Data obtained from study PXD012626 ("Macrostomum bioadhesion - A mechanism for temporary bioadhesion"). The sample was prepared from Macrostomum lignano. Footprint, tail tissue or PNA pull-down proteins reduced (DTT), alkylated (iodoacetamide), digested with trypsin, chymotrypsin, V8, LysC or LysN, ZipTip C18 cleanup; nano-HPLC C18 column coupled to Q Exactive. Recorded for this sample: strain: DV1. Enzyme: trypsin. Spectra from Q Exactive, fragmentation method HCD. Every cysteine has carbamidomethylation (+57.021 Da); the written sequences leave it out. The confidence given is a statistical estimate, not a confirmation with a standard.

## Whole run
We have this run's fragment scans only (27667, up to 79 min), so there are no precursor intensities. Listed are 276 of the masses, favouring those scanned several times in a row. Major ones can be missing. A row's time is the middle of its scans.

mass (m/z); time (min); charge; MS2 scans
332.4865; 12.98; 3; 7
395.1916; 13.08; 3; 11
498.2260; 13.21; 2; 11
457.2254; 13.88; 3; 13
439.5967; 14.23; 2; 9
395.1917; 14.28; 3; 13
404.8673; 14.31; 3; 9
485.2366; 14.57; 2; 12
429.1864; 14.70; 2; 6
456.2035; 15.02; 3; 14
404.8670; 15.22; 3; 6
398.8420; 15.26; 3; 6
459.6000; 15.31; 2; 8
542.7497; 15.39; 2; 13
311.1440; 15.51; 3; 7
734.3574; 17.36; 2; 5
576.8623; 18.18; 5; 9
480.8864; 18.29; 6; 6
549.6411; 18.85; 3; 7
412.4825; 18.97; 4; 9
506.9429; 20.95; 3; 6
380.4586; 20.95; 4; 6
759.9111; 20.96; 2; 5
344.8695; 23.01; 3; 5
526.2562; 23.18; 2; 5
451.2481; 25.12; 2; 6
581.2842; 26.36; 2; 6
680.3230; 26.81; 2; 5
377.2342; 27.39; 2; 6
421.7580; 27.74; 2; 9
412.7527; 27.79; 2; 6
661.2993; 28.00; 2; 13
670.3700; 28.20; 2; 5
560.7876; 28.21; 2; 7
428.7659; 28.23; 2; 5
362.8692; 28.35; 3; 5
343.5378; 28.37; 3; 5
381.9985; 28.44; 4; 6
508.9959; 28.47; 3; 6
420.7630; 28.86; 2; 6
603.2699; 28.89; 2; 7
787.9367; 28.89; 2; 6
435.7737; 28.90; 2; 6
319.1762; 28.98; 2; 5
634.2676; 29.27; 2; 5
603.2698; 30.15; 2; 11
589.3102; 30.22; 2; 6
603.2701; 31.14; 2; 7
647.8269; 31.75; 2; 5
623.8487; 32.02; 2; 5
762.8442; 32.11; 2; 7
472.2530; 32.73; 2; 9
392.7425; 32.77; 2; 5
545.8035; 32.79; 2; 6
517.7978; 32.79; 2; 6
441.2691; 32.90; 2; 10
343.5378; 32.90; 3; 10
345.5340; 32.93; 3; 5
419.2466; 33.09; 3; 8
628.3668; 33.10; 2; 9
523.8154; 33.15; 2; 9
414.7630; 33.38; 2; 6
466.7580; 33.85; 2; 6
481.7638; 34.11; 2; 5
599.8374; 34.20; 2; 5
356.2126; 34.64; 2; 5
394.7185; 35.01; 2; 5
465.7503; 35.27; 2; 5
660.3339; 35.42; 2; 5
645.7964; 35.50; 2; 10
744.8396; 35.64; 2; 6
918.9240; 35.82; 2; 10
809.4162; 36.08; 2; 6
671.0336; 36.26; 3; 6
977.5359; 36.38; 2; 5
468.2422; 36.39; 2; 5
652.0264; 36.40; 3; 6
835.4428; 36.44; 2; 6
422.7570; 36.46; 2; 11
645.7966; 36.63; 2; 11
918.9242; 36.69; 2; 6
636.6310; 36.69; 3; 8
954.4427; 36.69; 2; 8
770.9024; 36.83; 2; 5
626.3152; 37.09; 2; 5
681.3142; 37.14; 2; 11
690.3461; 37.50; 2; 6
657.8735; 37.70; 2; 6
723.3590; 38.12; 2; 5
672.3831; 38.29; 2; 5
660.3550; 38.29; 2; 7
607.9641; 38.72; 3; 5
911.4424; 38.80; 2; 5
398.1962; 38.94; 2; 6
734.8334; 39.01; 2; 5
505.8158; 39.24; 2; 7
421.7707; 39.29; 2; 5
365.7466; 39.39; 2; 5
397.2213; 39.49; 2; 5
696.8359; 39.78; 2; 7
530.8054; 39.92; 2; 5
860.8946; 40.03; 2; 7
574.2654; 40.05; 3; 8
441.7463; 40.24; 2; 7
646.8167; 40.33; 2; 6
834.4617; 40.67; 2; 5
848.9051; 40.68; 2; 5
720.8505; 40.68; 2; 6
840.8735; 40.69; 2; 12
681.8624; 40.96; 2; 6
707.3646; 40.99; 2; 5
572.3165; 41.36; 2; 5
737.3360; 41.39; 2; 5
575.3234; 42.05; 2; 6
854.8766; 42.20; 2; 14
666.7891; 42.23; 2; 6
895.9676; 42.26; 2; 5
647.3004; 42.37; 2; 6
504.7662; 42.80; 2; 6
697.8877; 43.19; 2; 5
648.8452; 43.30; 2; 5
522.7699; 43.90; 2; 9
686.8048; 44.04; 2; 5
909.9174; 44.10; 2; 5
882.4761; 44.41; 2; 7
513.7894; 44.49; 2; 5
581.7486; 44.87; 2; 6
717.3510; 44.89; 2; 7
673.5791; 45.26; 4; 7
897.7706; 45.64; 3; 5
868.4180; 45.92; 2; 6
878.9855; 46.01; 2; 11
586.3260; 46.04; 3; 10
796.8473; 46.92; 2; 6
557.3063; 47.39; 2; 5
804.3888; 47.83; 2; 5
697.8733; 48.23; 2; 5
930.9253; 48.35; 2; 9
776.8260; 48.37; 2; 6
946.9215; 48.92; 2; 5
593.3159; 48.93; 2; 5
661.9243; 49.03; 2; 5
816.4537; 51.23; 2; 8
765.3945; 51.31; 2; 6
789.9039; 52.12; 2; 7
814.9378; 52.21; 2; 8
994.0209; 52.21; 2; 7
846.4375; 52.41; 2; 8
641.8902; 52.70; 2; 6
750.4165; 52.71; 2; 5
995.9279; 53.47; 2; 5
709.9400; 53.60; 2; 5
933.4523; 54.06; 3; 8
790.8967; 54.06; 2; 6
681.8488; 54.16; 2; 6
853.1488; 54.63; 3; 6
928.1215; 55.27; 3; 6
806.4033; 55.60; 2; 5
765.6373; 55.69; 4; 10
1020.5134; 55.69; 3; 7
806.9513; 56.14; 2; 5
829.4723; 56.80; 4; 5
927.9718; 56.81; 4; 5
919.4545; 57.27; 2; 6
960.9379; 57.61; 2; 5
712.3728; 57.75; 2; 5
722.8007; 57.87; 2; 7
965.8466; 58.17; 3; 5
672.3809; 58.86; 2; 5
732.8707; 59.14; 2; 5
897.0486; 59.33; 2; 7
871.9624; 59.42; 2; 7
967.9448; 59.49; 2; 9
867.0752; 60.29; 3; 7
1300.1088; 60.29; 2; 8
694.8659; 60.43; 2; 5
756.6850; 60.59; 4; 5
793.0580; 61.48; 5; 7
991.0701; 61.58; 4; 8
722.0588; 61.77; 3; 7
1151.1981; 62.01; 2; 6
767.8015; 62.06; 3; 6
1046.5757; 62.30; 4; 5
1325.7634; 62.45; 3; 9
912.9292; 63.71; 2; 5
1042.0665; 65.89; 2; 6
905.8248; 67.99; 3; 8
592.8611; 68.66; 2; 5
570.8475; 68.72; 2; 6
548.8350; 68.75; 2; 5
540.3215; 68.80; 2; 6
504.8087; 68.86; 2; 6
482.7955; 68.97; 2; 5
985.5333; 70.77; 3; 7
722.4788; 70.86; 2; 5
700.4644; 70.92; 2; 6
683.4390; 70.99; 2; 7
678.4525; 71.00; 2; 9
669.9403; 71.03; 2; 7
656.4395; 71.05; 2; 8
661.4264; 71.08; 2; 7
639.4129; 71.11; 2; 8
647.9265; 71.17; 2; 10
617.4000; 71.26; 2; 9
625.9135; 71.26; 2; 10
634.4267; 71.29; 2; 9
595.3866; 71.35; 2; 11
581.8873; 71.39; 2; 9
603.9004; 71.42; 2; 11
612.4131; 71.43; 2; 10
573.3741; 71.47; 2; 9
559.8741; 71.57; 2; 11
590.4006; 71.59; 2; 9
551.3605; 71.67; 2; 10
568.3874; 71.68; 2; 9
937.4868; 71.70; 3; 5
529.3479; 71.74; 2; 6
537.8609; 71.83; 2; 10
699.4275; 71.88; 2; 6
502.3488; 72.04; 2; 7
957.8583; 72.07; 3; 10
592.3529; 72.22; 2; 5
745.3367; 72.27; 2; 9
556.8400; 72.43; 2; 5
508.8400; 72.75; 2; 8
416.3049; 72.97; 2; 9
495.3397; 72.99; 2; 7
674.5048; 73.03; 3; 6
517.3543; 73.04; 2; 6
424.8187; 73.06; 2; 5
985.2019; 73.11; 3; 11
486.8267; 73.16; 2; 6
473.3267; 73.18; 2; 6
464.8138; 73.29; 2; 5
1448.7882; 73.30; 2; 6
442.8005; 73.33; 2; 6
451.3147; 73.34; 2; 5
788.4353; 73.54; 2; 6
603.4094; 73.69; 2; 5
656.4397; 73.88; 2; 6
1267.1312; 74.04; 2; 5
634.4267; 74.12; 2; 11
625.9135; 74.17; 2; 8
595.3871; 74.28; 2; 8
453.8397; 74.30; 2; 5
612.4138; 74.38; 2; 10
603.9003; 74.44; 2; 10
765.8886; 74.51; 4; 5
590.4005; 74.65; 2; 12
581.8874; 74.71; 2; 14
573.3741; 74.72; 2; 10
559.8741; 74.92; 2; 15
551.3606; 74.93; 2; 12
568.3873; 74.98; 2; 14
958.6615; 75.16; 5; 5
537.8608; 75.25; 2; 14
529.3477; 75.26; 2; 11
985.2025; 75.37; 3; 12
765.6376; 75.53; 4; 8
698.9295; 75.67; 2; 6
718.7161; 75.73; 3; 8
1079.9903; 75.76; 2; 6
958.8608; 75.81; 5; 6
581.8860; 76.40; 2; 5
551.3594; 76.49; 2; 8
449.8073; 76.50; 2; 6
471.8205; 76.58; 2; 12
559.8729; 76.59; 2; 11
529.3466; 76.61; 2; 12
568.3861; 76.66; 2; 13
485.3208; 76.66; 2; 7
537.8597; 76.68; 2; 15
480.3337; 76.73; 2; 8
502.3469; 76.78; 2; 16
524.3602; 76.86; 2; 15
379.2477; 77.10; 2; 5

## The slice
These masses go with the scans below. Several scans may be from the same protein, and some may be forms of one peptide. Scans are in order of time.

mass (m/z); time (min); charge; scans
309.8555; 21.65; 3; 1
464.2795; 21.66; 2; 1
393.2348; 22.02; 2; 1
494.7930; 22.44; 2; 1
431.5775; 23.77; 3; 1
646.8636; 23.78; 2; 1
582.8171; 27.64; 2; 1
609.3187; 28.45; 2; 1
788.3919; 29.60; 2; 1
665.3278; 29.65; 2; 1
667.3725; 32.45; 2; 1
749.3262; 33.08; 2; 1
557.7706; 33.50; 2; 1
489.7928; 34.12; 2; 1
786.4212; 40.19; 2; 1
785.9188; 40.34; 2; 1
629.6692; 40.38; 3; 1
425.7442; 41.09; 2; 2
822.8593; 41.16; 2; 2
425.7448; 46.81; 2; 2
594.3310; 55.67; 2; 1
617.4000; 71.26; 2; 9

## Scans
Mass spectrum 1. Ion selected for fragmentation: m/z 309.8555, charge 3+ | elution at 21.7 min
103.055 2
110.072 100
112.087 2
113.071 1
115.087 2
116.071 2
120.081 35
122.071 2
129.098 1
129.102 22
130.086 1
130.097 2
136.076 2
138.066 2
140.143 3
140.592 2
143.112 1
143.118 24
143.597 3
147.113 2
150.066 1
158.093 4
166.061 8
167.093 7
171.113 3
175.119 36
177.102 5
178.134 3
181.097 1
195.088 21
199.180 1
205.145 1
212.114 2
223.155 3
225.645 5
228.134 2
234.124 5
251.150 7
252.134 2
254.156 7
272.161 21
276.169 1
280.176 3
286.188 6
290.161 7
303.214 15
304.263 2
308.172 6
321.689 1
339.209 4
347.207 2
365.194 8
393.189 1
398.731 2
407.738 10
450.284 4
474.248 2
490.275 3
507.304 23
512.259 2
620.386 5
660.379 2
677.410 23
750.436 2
Ranking: {"IHGIGFKR": "high"}
Protein: Large ribosomal subunit protein eL31 (BOX15_Mlig004813g1, A0A267GV10)
Fragment matches: 110.072 Imm-H | 175.119 y1 | 120.081 Imm-F | 143.118 int. GI-CO | 507.304 y4 | 677.410 y6 | 195.088 int. HG | 272.161 y7^3+ | 303.214 y2 | 407.738 y7^2+ | 365.194 int. HGIG | 251.150 b2 | 290.161 b3-H2O | 254.156 y4^2+ | 167.093 int. HG-CO | 286.188 y2-NH3 | 308.172 b3 | 620.386 y5 | 225.645 y3^2+ | 339.209 y6^2+ | 158.093 y1-NH3 | 450.284 y3 | 143.597 y2-NH3^2+ | 280.176 a3 | 223.155 a2 | 490.275 y4-NH3 | 171.113 int. GI | 660.379 y6-NH3 | 112.087 Imm-R-NH3 | 228.134 int. GIG | 276.169 int. FK

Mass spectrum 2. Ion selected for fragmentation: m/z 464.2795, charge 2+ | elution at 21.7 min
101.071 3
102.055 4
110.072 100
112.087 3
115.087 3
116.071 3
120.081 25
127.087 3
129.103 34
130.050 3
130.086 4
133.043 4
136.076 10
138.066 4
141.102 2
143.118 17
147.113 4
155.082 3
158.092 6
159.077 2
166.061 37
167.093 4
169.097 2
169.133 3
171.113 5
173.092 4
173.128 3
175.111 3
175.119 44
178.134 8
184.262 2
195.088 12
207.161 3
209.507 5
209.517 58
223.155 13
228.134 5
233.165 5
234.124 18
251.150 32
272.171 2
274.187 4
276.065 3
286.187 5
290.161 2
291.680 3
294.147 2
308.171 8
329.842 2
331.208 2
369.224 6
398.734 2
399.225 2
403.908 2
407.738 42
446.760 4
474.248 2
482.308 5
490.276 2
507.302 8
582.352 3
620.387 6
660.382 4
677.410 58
Same neutral mass as scan 1, at another charge and at about the same time. Recurring here: that scan's b2, b3, y1, y4, y5, y6 and y7^2+.
Ranking: {"IHGIGFKR": "fairly high"}
Protein: Large ribosomal subunit protein eL31 (BOX15_Mlig004813g1, A0A267GV10)
Fragment matches: 110.072 Imm-H | 677.410 y6 | 175.119 y1 | 407.738 y7^2+ | 251.150 b2 | 120.081 Imm-F | 143.118 int. GI-CO | 223.155 a2 | 195.088 int. HG | 507.302 y4 | 308.171 b3 | 620.387 y5 | 158.092 y1-NH3 | 171.113 int. GI | 228.134 int. GIG | 286.187 y2-NH3 | 660.382 y6-NH3 | 167.093 int. HG-CO | 112.087 Imm-R-NH3 | 290.161 b3-H2O | 399.225 y7-NH3^2+ | 490.276 y4-NH3

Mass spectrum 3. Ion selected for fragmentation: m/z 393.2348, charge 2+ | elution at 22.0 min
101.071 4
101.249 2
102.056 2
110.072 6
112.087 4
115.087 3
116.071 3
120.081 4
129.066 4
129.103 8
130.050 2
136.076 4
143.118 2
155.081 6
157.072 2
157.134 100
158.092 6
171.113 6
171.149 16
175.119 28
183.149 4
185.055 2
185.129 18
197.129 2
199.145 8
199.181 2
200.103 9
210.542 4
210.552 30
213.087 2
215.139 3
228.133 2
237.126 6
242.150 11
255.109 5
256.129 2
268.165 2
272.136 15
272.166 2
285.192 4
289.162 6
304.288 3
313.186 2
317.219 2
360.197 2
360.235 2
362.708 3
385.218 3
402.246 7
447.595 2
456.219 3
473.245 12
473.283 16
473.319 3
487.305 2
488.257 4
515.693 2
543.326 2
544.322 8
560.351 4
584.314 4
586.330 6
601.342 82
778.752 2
Ranking: {"ALGAAINR": "high"}
Protein: V-type proton ATPase subunit E (BOX15_Mlig015328g1, A0A267E4G6)
Fragment matches: 157.134 a2 | 601.342 y6 | 175.119 y1 | 185.129 b2 | 473.283 y4 | 272.136 y2-NH3 | 242.150 b3 | 200.103 int. GAA | 544.322 y5 | 402.246 y3 | 158.092 y1-NH3 | 289.162 y2 | 171.113 int. LG | 285.192 a4 | 584.314 y6-NH3 | 112.087 Imm-R-NH3 | 129.066 int. GA | 101.071 int. GA-CO | 385.218 y3-NH3 | 313.186 b4 | 228.133 int. IN | 143.118 int. LG-CO

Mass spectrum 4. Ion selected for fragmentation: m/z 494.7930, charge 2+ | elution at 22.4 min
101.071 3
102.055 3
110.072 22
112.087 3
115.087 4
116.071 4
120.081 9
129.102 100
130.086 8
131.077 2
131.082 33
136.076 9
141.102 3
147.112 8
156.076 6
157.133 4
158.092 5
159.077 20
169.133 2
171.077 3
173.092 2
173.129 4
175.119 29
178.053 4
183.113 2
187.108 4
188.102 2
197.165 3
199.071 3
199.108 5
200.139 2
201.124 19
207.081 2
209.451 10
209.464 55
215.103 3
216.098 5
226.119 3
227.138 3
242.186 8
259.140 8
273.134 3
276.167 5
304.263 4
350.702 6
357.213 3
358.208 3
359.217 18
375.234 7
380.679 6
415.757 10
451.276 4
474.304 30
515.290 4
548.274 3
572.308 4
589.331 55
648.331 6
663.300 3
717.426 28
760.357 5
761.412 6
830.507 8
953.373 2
Ranking: {"SALKDVVTR": "high"}
Protein: Large ribosomal subunit protein eL31 (BOX15_Mlig004813g1, A0A267GV10)
Fragment matches: 589.331 y5 | 131.082 a2 | 474.304 y4 | 175.119 y1 | 717.426 y6 | 159.077 b2 | 201.124 int. VT | 359.217 y6^2+ | 415.757 y7^2+ | 830.507 y7 | 242.186 int. LK | 259.140 y2-NH3 | 375.234 y3 | 350.702 y6-NH3^2+ | 158.092 y1-NH3 | 276.167 y2 | 572.308 y5-NH3 | 173.129 int. VT-CO | 187.108 int. DV-CO | 451.276 y8^2+ | 358.208 y3-NH3 | 357.213 b7^2+ | 112.087 Imm-R-NH3 | 215.103 int. DV | 183.113 int. VT-H2O

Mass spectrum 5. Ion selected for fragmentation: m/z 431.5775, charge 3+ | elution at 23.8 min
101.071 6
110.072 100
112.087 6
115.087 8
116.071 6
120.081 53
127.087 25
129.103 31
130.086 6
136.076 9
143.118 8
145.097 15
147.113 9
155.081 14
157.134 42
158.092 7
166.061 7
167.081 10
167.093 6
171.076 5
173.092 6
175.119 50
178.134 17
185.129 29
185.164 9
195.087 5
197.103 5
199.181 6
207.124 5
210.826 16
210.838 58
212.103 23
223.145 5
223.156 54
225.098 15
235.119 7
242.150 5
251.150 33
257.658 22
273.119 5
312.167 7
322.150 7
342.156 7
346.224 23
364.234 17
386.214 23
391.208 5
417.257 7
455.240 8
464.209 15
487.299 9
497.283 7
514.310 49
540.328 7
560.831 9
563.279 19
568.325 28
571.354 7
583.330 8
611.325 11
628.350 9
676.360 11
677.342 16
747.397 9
Ranking: {"HILFGPNPNRK": "high"}
Protein: V-type proton ATPase subunit E (BOX15_Mlig015328g1, A0A267E4G6)
Fragment matches: 110.072 Imm-H | 223.156 a2 | 120.081 Imm-F | 514.310 y4 | 251.150 b2 | 129.103 y1-H2O | 568.325 b5 | 127.087 int. GP-CO | 212.103 int. PN | 346.224 b3-H2O | 257.658 y4^2+ | 364.234 b3 | 155.081 int. GP | 611.325 y5-NH3 | 628.350 y5 | 147.113 y1 | 417.257 y3 | 497.283 y4-NH3 | 540.328 a5 | 130.086 y1-NH3 | 112.087 Imm-R-NH3

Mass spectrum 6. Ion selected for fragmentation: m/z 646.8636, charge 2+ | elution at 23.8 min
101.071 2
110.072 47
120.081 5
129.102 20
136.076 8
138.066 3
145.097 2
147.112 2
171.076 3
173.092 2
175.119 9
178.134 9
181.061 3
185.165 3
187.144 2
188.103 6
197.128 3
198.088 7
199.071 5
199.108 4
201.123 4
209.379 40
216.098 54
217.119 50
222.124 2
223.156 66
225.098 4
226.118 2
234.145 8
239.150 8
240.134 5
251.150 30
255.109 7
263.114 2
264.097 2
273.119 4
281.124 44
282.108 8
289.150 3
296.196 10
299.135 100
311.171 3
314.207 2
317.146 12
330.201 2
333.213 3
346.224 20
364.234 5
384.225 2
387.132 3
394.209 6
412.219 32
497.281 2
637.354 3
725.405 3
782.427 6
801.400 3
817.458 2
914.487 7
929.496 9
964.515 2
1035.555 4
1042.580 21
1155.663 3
Same neutral mass as scan 5, in a different charge state and at about the same time. Shared peaks include scan 5's b2, b3 and y1.
Ranking: {"HILFGPNPNRK": "high"}
Protein: V-type proton ATPase subunit E (BOX15_Mlig015328g1, A0A267E4G6)
Fragment matches: 223.156 a2 | 110.072 Imm-H | 251.150 b2 | 1042.580 y9 | 346.224 b3-H2O | 129.102 y1-H2O | 929.496 y8 | 782.427 y7 | 120.081 Imm-F | 364.234 b3 | 725.405 y6 | 1155.663 y10 | 497.281 y4-NH3 | 147.112 y1

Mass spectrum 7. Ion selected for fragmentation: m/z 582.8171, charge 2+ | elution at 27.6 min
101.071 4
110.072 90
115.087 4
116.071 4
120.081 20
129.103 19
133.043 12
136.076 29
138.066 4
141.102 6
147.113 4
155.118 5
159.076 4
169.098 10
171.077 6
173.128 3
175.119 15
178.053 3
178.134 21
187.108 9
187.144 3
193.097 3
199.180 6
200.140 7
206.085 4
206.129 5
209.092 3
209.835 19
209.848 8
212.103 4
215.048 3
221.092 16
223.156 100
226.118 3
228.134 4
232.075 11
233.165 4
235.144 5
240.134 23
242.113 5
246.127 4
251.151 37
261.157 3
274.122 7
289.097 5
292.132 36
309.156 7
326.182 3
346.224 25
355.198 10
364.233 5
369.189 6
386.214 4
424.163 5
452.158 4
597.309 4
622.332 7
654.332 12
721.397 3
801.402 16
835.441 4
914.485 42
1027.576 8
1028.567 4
Against scan 5, the neutral mass is about 128.09 Da lighter. Shared peaks include that scan's b2 and b3. Shifted by that mass: scan 5's y4 to 386.214 (y3 here).
Ranking: {"HILFGPNPNR": "high"}
Protein: V-type proton ATPase subunit E (BOX15_Mlig015328g1, A0A267E4G6)
Fragment matches: 223.156 a2 | 110.072 Imm-H | 914.485 y8 | 251.151 b2 | 346.224 b3-H2O | 120.081 Imm-F | 801.402 y7 | 175.119 y1 | 654.332 y6 | 1027.576 y9 | 309.156 int. PNP | 369.189 y3-NH3 | 364.233 b3 | 386.214 y3 | 212.103 int. PN | 597.309 y5

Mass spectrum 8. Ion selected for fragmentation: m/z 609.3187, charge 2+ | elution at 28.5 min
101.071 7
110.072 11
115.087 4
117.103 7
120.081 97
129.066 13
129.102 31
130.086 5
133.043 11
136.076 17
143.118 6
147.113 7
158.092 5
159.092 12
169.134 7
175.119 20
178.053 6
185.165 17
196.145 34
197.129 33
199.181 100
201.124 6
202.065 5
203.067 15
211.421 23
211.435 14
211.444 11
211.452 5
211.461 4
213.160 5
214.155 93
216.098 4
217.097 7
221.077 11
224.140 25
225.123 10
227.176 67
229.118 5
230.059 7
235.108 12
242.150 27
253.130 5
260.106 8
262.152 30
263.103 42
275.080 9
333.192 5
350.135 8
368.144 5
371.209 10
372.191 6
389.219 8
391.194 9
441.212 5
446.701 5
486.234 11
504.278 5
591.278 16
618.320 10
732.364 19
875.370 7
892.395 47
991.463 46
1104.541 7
Ranking: {"ILVCNNLESR": "high"}
Protein: V-type proton ATPase subunit E (BOX15_Mlig015328g1, A0A267E4G6)
Fragment matches: 199.181 a2 | 227.176 b2 | 892.395 y7 | 991.463 y8 | 262.152 y2 | 175.119 y1 | 732.364 y6 | 133.043 Imm-C(cam) | 618.320 y5 | 391.194 y3 | 1104.541 y9 | 875.370 y7-NH3 | 504.278 y4 | 158.092 y1-NH3 | 446.701 y7^2+

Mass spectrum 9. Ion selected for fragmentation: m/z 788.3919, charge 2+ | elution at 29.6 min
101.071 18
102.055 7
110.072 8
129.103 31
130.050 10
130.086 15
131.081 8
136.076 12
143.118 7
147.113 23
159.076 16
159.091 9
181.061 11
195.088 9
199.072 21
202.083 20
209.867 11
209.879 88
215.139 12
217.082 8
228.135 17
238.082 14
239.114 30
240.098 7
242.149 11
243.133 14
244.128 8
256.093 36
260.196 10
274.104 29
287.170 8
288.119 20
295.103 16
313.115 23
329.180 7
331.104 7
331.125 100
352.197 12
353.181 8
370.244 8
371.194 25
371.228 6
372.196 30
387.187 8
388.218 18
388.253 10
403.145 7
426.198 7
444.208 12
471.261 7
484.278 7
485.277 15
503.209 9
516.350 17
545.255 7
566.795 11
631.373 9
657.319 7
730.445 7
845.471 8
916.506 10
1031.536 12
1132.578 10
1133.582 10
Ranking: {"[Acetyl]-SSGGLTDADVDKQIK": "fairly high"}
Protein: V-type proton ATPase subunit E (BOX15_Mlig015328g1, A0A267E4G6)
Fragment matches: 331.125 b4 | 256.093 b3-H2O | 129.103 y1-H2O | 274.104 b3 | 147.113 y1 | 313.115 b4-H2O | 199.072 b2-H2O | 288.119 int. TDA | 202.083 int. SGG | 101.071 Imm-Q | 516.350 y4 | 228.135 int. GGL | 130.086 y1-NH3 | 1031.536 y9 | 215.139 int. LT | 444.208 b5 | 566.795 y10^2+ | 242.149 int. QI | 130.050 b1 | 1133.582 y10 M+1 | 916.506 y8 | 1132.578 y10 | 260.196 y2 | 388.253 y3 | 631.373 y5 | 370.244 y3-H2O | 845.471 y7 | 387.187 int. GLTD | 217.082 b2 | 244.128 int. DK | 545.255 b6 | 403.145 int. TDAD | 730.445 y6 | 426.198 b5-H2O | 329.180 int. GGLT | 102.055 a1 | 371.228 y3-NH3

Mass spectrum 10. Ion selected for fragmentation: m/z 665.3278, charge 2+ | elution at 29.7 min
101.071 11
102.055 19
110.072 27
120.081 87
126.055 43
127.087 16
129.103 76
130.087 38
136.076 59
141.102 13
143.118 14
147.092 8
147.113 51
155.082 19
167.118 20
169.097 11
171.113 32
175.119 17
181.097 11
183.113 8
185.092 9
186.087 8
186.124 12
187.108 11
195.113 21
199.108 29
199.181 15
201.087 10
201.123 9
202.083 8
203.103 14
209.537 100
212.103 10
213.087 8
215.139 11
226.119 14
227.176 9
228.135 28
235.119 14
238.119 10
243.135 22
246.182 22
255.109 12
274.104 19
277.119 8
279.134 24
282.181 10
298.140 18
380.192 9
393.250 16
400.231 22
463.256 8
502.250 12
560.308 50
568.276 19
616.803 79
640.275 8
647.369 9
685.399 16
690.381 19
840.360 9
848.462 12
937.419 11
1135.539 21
Ranking: {"PPPTSCPAEFVK": "high"}
Protein: ML domain-containing protein (A0A1I8JM66)
Fragment matches: 120.081 Imm-F | 616.803 y11^2+ | 129.103 y1-H2O | 147.113 y1 | 130.087 y1-NH3 | 246.182 y2 | 195.113 b2 | 1135.539 y10 | 167.118 a2 | 568.276 y10^2+ | 690.381 y6 | 102.055 Imm-E | 298.140 int. PAE | 393.250 y3 | 640.275 b6

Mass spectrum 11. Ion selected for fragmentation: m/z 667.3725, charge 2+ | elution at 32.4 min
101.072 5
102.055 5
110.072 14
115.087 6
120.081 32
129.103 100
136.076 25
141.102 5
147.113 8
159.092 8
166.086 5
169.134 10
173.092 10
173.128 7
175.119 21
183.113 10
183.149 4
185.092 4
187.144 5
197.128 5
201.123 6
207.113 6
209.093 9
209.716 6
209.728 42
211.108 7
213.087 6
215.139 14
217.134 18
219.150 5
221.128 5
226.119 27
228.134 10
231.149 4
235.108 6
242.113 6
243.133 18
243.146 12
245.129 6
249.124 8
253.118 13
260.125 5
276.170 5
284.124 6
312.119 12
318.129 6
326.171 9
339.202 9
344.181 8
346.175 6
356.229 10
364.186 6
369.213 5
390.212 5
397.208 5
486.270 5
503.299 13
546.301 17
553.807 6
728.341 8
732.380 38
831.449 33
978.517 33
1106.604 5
Ranking: {"LNKFVWSQGVR": "high"}
Protein: Large ribosomal subunit protein eL31 (BOX15_Mlig004813g1, A0A267GV10)
Fragment matches: 732.380 y6 | 831.449 y7 | 978.517 y8 | 120.081 Imm-F | 175.119 y1 | 546.301 y5 | 503.299 b4 | 356.229 b3 | 228.134 b2 | 339.202 b3-NH3 | 159.092 Imm-W | 211.108 b2-NH3 | 553.807 y9^2+ | 101.072 Imm-Q | 1106.604 y9 | 486.270 b4-NH3 | 390.212 int. NKF

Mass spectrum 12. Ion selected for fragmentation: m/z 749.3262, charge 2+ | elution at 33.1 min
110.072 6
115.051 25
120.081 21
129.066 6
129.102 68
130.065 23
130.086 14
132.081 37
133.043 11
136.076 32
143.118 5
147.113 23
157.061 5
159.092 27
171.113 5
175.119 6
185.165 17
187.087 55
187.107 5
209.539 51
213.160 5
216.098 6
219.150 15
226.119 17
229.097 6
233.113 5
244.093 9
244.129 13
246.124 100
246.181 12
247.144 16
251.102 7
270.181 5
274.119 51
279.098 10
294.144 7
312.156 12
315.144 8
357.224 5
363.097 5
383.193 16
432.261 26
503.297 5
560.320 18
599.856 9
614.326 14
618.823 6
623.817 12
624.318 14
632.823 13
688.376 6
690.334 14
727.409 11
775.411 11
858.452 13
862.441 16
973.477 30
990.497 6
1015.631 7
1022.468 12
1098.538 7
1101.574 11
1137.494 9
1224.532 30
Ranking: {"SWSDCSSQGAWVK": "high"}
Protein: ML domain-containing protein (A0A1I8JM66)
Fragment matches: 246.124 a2 | 129.102 y1-H2O | 274.119 b2 | 1224.532 y11 | 159.092 Imm-W | 432.261 y3 | 147.113 y1 | 560.320 y5 | 862.441 y8 | 130.086 y1-NH3 | 1022.468 y9 | 246.181 y2 | 133.043 Imm-C(cam) | 775.411 y7 | 1137.494 y10 | 315.144 int. GAW | 688.376 y6 | 363.097 int. SDC | 503.297 y4

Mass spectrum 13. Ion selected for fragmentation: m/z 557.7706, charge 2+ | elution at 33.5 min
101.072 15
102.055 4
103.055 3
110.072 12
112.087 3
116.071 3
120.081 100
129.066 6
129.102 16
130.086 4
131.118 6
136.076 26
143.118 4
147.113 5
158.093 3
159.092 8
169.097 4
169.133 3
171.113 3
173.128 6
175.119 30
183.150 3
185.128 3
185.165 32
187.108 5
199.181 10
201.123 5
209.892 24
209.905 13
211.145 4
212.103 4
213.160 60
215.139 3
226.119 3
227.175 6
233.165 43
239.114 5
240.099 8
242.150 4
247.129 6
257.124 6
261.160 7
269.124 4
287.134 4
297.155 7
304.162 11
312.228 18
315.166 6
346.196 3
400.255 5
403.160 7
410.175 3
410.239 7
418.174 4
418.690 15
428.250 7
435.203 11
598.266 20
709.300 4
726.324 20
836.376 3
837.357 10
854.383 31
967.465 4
Ranking: {"FLQQYMER": "high"}
Protein: GST C-terminal domain-containing protein (A0A1I8G5H8)
Fragment matches: 120.081 Imm-F | 233.165 a2 | 854.383 y6 | 175.119 y1 | 136.076 Imm-Y | 598.266 y4 | 726.324 y5 | 418.690 y6-H2O^2+ | 101.072 Imm-Q | 304.162 y2 | 435.203 y3 | 837.357 y6-NH3 | 261.160 b2 | 257.124 int. QQ | 102.055 Imm-E | 287.134 y2-NH3 | 967.465 y7 | 709.300 y5-NH3 | 242.150 int. LQ | 418.174 y3-NH3 | 836.376 y6-H2O | 158.093 y1-NH3 | 112.087 Imm-R-NH3

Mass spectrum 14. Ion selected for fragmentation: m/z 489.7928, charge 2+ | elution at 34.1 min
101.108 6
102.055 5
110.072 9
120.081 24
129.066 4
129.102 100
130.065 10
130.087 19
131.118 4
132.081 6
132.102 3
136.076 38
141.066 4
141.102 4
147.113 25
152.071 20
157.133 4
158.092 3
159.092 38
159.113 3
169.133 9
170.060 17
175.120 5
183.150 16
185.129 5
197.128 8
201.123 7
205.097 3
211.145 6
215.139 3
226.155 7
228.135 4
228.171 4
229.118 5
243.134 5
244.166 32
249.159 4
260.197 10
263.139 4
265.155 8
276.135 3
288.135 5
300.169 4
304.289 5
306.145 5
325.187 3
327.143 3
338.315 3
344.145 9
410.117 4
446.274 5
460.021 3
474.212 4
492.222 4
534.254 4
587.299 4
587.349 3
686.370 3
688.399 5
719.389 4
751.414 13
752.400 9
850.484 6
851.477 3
Ranking: {"KVFGTWLK": "high"}
Protein: ML domain-containing protein (A0A1I8JM66)
Fragment matches: 129.102 y1-H2O | 159.092 Imm-W | 147.113 y1 | 120.081 Imm-F | 130.087 y1-NH3 | 751.414 y6 | 260.197 y2 | 101.108 a1 | 211.145 b2-NH3 | 850.484 y7 | 288.135 int. FGT-H2O | 446.274 y3 | 306.145 int. FGT | 719.389 b6 | 492.222 int. FGTW | 228.171 b2

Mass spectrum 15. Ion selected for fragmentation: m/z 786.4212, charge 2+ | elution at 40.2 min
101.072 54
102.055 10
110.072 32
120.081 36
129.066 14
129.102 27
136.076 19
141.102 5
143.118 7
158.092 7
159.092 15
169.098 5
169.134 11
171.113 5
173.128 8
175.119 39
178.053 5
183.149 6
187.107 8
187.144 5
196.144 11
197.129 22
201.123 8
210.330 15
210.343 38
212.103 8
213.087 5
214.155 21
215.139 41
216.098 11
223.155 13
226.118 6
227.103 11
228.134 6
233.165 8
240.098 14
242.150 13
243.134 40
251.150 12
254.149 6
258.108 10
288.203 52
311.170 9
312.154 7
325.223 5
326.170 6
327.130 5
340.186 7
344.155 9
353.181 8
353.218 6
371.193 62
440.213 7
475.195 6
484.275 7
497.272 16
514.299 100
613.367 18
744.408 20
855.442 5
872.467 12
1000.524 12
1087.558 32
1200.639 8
Ranking: {"LEQISQQMVPELR at M+1": "high"}
Protein: V-type proton ATPase subunit E (BOX15_Mlig015328g1, A0A267E4G6)
Fragment matches: 514.299 y4 | 371.193 b3 | 101.072 Imm-Q | 288.203 y2 | 215.139 a2 | 243.134 b2 | 175.119 y1 | 1087.558 y9 | 197.129 int. VP | 214.155 int. QI-CO | 744.408 y6 | 613.367 y5 | 497.272 y4-NH3 | 240.098 int. EQ-H2O | 242.150 int. QI | 872.467 y7 | 1000.524 y8 | 169.134 int. VP-CO | 216.098 int. SQ | 227.103 int. PE | 258.108 int. EQ | 102.055 Imm-E | 344.155 int. SQQ | 353.181 b3-H2O | 201.123 int. IS | 173.128 int. IS-CO | 1200.639 y10 | 340.186 int. PEL | 158.092 y1-NH3 | 484.275 b4 | 475.195 int. SQQM | 326.170 int. VPE | 855.442 y7-NH3

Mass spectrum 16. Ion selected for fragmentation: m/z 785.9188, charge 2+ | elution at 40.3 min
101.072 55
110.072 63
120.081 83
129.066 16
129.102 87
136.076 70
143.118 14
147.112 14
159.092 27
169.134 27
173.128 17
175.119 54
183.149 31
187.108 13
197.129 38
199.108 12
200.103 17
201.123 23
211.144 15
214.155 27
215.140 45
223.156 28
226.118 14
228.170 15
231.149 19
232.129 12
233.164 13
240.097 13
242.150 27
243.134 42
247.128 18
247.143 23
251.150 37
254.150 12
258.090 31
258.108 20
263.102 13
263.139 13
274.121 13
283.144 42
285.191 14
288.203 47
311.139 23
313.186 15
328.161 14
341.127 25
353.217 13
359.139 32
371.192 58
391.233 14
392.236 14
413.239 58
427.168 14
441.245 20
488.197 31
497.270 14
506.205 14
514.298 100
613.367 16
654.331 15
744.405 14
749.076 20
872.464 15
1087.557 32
Ranking: {"LEQISQQMVPELR": "high"}
Protein: V-type proton ATPase subunit E (BOX15_Mlig015328g1, A0A267E4G6)
Fragment matches: 514.298 y4 | 371.192 b3 | 101.072 Imm-Q | 175.119 y1 | 288.203 y2 | 215.140 a2 | 243.134 b2 | 1087.557 y9 | 613.367 y5 | 872.464 y7 | 497.270 y4-NH3 | 744.405 y6

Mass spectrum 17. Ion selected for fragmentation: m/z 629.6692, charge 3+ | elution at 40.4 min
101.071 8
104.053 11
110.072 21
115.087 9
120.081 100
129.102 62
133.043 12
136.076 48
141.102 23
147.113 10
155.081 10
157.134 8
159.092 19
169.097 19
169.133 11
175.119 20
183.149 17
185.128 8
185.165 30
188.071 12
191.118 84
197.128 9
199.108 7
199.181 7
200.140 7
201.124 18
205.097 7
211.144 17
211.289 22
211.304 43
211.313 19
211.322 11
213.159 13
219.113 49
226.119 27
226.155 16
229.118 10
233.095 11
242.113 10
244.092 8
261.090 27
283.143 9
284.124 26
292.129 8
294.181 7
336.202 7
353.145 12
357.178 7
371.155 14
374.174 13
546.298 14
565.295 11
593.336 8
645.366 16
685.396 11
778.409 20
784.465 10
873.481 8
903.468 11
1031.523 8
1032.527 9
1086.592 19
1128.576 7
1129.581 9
Ranking: {"AFLPADSVGGVDIVGREGK": "fairly high"}
Protein: V-type proton ATPase subunit E (BOX15_Mlig015328g1, A0A267E4G6)
Fragment matches: 120.081 Imm-F | 191.118 a2 | 129.102 y1-H2O | 219.113 b2 | 284.124 int. PAD | 778.409 y16^2+ | 1086.592 y11 | 645.366 y6 | 546.298 y5 | 371.155 int. PADS | 147.113 y1 | 593.336 y12^2+ | 873.481 y8

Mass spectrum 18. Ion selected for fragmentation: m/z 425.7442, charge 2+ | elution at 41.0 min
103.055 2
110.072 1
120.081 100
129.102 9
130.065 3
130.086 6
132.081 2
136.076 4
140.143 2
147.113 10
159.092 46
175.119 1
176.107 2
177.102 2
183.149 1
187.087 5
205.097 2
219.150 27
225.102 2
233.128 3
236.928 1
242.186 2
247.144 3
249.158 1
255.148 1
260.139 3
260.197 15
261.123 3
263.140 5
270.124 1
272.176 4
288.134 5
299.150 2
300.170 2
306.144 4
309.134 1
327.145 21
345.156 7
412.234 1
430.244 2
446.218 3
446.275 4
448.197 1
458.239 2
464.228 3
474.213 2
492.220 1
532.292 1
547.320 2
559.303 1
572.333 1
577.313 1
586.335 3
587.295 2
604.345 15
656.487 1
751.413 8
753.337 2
Against scan 14, this peptide measures about 128.10 Da lighter. Recurring here: that scan's y1, y2, y3 and y6.
Ranking: {"VFGTWLK": "high"}
Protein: ML domain-containing protein (A0A1I8JM66)
Fragment matches: 120.081 Imm-F | 159.092 Imm-W | 219.150 a2 | 327.145 int. GTW-H2O | 260.197 y2 | 604.345 y5 | 147.113 y1 | 129.102 y1-H2O | 751.413 y6 | 345.156 int. GTW | 130.086 y1-NH3 | 288.134 int. TW | 272.176 int. WL-CO | 446.275 y3 | 306.144 int. FGT | 260.139 int. TW-CO | 247.144 b2 | 586.335 y5-H2O | 300.170 int. WL | 205.097 int. FG | 547.320 y4 | 177.102 int. FG-CO | 242.186 y2-H2O | 458.239 int. GTWL | 492.220 int. FGTW | 270.124 int. TW-H2O

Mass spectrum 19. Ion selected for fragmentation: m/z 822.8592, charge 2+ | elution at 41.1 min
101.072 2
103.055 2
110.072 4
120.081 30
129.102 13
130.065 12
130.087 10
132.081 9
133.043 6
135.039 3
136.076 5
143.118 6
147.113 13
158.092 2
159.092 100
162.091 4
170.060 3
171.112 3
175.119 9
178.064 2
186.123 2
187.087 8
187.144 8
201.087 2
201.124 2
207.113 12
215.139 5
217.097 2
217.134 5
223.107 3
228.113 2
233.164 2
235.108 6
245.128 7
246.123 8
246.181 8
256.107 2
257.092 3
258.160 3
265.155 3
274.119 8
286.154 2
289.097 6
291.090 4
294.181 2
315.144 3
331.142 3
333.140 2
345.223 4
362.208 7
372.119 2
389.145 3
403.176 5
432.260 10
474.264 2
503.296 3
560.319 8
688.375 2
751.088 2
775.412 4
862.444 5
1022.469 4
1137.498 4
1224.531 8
Against scan 12, the neutral mass is about 147.07 Da heavier. Recurring here: that scan's y4, y5, y6, y7, y8, y9, y10 and y11.
Ranking: {"FSWSDCSSQGAWVK": "high"}
Protein: ML domain-containing protein (A0A1I8JM66)
Fragment matches: 159.092 Imm-W | 120.081 Imm-F | 129.102 y1-H2O | 147.113 y1 | 207.113 a2 | 130.087 y1-NH3 | 432.260 y3 | 274.119 int. SW | 560.319 y5 | 1224.531 y11 | 246.123 int. SW-CO | 246.181 y2 | 235.108 b2 | 133.043 Imm-C(cam) | 403.176 b3-H2O | 862.444 y8 | 775.412 y7 | 1137.498 y10 | 1022.469 y9 | 315.144 int. GAW | 503.296 y4 | 258.160 int. WV-CO | 389.145 int. WSD | 688.375 y6 | 286.154 int. WV | 256.107 int. SW-H2O | 217.097 b2-H2O | 101.072 Imm-Q

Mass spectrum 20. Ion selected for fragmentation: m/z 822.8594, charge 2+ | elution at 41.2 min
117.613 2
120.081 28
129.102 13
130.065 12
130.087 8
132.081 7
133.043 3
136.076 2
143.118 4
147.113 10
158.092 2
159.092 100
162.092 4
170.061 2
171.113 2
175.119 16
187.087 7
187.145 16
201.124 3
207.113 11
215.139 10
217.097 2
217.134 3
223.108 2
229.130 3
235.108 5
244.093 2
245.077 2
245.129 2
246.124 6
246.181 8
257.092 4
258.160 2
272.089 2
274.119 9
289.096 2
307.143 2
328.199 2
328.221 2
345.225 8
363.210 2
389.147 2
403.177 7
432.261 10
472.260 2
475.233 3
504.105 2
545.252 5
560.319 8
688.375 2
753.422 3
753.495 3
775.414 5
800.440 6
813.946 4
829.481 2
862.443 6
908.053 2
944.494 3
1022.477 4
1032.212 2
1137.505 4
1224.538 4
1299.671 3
The same precursor as scan 19 and at about the same time. The peaks in common include scan 19's y3, y5, y6, y7, y8, y9, y10 and y11.
Ranking: {"FSWSDCSSQGAWVK": "high"}
Protein: ML domain-containing protein (A0A1I8JM66)
Fragment matches: 159.092 Imm-W | 120.081 Imm-F | 129.102 y1-H2O | 207.113 a2 | 432.261 y3 | 147.113 y1 | 274.119 int. SW | 130.087 y1-NH3 | 246.181 y2 | 560.319 y5 | 403.177 b3-H2O | 246.124 int. SW-CO | 862.443 y8 | 235.108 b2 | 775.414 y7 | 1022.477 y9 | 1137.505 y10 | 1224.538 y11 | 133.043 Imm-C(cam) | 217.097 b2-H2O | 389.147 int. WSD | 688.375 y6

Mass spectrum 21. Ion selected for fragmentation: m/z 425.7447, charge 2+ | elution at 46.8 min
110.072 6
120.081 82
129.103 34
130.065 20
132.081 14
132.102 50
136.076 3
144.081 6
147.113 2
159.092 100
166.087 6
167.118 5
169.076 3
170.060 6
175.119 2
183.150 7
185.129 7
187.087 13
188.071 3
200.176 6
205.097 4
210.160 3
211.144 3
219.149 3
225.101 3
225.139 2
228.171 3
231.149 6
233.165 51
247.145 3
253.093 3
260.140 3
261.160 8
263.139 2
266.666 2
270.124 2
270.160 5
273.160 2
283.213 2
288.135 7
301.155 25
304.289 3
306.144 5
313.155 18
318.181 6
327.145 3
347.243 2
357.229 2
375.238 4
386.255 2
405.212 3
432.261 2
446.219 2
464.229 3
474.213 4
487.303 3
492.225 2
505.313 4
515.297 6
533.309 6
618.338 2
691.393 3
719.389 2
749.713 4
Relative to scan 14, the neutral mass is about 128.10 Da lighter. Shared peaks include that scan's b2 and b6. Moved by the same mass: that scan's y2 to 132.102 (y1 here), y3 to 318.181 (y2 here).
Ranking: {"KVFGTWL": "fairly high"}
Protein: ML domain-containing protein (A0A1I8JM66)
Fragment matches: 159.092 Imm-W | 120.081 Imm-F | 132.102 y1 | 288.135 int. TW | 515.297 b5-H2O | 533.309 b5 | 318.181 y2 | 200.176 a2 | 306.144 int. FGT | 505.313 a5 | 205.097 int. FG | 375.238 b3 | 210.160 b2-H2O | 219.149 int. VF-CO | 228.171 b2 | 260.140 int. TW-CO | 691.393 a6 | 211.144 b2-NH3 | 247.145 int. VF | 405.212 int. VFGT | 357.229 b3-H2O | 492.225 int. FGTW | 719.389 b6 | 270.124 int. TW-H2O | 432.261 b4 | 347.243 a3

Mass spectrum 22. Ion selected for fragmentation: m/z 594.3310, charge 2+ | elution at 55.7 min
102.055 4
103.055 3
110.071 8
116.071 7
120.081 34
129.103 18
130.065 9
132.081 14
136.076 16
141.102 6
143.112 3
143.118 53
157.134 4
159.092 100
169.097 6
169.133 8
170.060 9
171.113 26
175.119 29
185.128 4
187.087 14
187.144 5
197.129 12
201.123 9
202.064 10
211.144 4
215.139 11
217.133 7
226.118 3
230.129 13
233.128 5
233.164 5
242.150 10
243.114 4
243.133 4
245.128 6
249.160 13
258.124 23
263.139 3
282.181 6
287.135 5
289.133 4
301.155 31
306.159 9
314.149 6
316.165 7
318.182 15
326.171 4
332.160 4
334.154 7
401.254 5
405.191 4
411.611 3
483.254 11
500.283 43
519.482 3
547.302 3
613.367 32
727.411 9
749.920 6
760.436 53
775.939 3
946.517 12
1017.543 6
Ranking: {"GLAWFLPVER": "fairly high"}
Protein: ALMS motif domain-containing protein (BOX15_Mlig030681g1, A0A267GKE2)
Fragment matches: 159.092 Imm-W | 143.118 a2 | 760.436 y6 | 500.283 y4 | 120.081 Imm-F | 613.367 y5 | 175.119 y1 | 171.113 b2 | 258.124 int. AW | 230.129 int. AW-CO | 197.129 int. PV | 946.517 y7 | 483.254 y4-NH3 | 242.150 b3 | 306.159 int. WF-CO | 169.133 int. PV-CO | 334.154 int. WF | 1017.543 y8 | 287.135 y2-NH3 | 326.171 int. PVE | 185.128 int. LA | 405.191 int. AWF | 102.055 Imm-E | 211.144 int. LP | 157.134 int. LA-CO

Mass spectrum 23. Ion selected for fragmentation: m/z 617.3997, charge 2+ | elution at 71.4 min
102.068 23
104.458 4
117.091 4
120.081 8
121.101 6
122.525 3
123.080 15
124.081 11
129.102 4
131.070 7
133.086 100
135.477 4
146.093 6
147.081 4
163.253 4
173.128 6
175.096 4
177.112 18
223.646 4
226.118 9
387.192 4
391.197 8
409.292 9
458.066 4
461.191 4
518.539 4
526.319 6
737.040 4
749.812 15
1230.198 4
Ranking: unassigned

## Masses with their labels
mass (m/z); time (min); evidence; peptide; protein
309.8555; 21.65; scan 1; IHGIGFKR; Large ribosomal subunit protein eL31 (A0A267GV10)
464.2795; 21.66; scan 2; IHGIGFKR; Large ribosomal subunit protein eL31 (A0A267GV10)
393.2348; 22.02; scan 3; ALGAAINR; V-type proton ATPase subunit E (A0A267E4G6)
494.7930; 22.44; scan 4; SALKDVVTR; Large ribosomal subunit protein eL31 (A0A267GV10)
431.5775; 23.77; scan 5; HILFGPNPNRK; V-type proton ATPase subunit E (A0A267E4G6)
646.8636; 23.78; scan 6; HILFGPNPNRK; V-type proton ATPase subunit E (A0A267E4G6)
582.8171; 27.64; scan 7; HILFGPNPNR; V-type proton ATPase subunit E (A0A267E4G6)
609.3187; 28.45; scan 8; ILVCNNLESR; V-type proton ATPase subunit E (A0A267E4G6)
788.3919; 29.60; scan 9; [Acetyl]-SSGGLTDADVDKQIK; V-type proton ATPase subunit E (A0A267E4G6)
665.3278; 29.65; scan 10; PPPTSCPAEFVK; ML domain-containing protein (A0A1I8JM66)
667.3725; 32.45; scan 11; LNKFVWSQGVR; Large ribosomal subunit protein eL31 (A0A267GV10)
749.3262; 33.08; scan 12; SWSDCSSQGAWVK; ML domain-containing protein (A0A1I8JM66)
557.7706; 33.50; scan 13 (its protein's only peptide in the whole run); FLQQYMER; GST C-terminal domain-containing protein (A0A1I8G5H8) (rests on one peptide)
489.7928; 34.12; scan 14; KVFGTWLK; ML domain-containing protein (A0A1I8JM66)
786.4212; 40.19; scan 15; LEQISQQMVPELR at M+1; V-type proton ATPase subunit E (A0A267E4G6)
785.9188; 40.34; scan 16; LEQISQQMVPELR; V-type proton ATPase subunit E (A0A267E4G6)
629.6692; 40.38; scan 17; AFLPADSVGGVDIVGREGK; V-type proton ATPase subunit E (A0A267E4G6)
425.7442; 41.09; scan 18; VFGTWLK; ML domain-containing protein (A0A1I8JM66)
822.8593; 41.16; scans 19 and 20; FSWSDCSSQGAWVK; ML domain-containing protein (A0A1I8JM66)
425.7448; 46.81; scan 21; KVFGTWL; ML domain-containing protein (A0A1I8JM66)
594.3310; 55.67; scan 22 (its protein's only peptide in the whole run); GLAWFLPVER; ALMS motif domain-containing protein (A0A267GKE2) (rests on one peptide)
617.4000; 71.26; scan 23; likely an ethoxylated polymer, one of a series 44.026 Da apart in neutral mass; -

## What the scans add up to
- Scans 1, 2, 4 and 11: 3 peptides of Large ribosomal subunit protein eL31 (BOX15_Mlig004813g1, A0A267GV10). These scans cover residues 10-18, 28-35 and 63-73 of its 120 residues.
- Scans 3, 5, 6, 7, 8, 9, 15, 16 and 17: 7 peptides of V-type proton ATPase subunit E (BOX15_Mlig015328g1, A0A267E4G6). These scans cover residues 11-25, 159-166 and 183-235 of its 238 residues.
- Scans 10, 12, 14, 18, 19, 20 and 21: 6 peptides of ML domain-containing protein (A0A1I8JM66). These scans cover residues 1974-1987, 2031-2038 and 2058-2069 of its 2574 residues.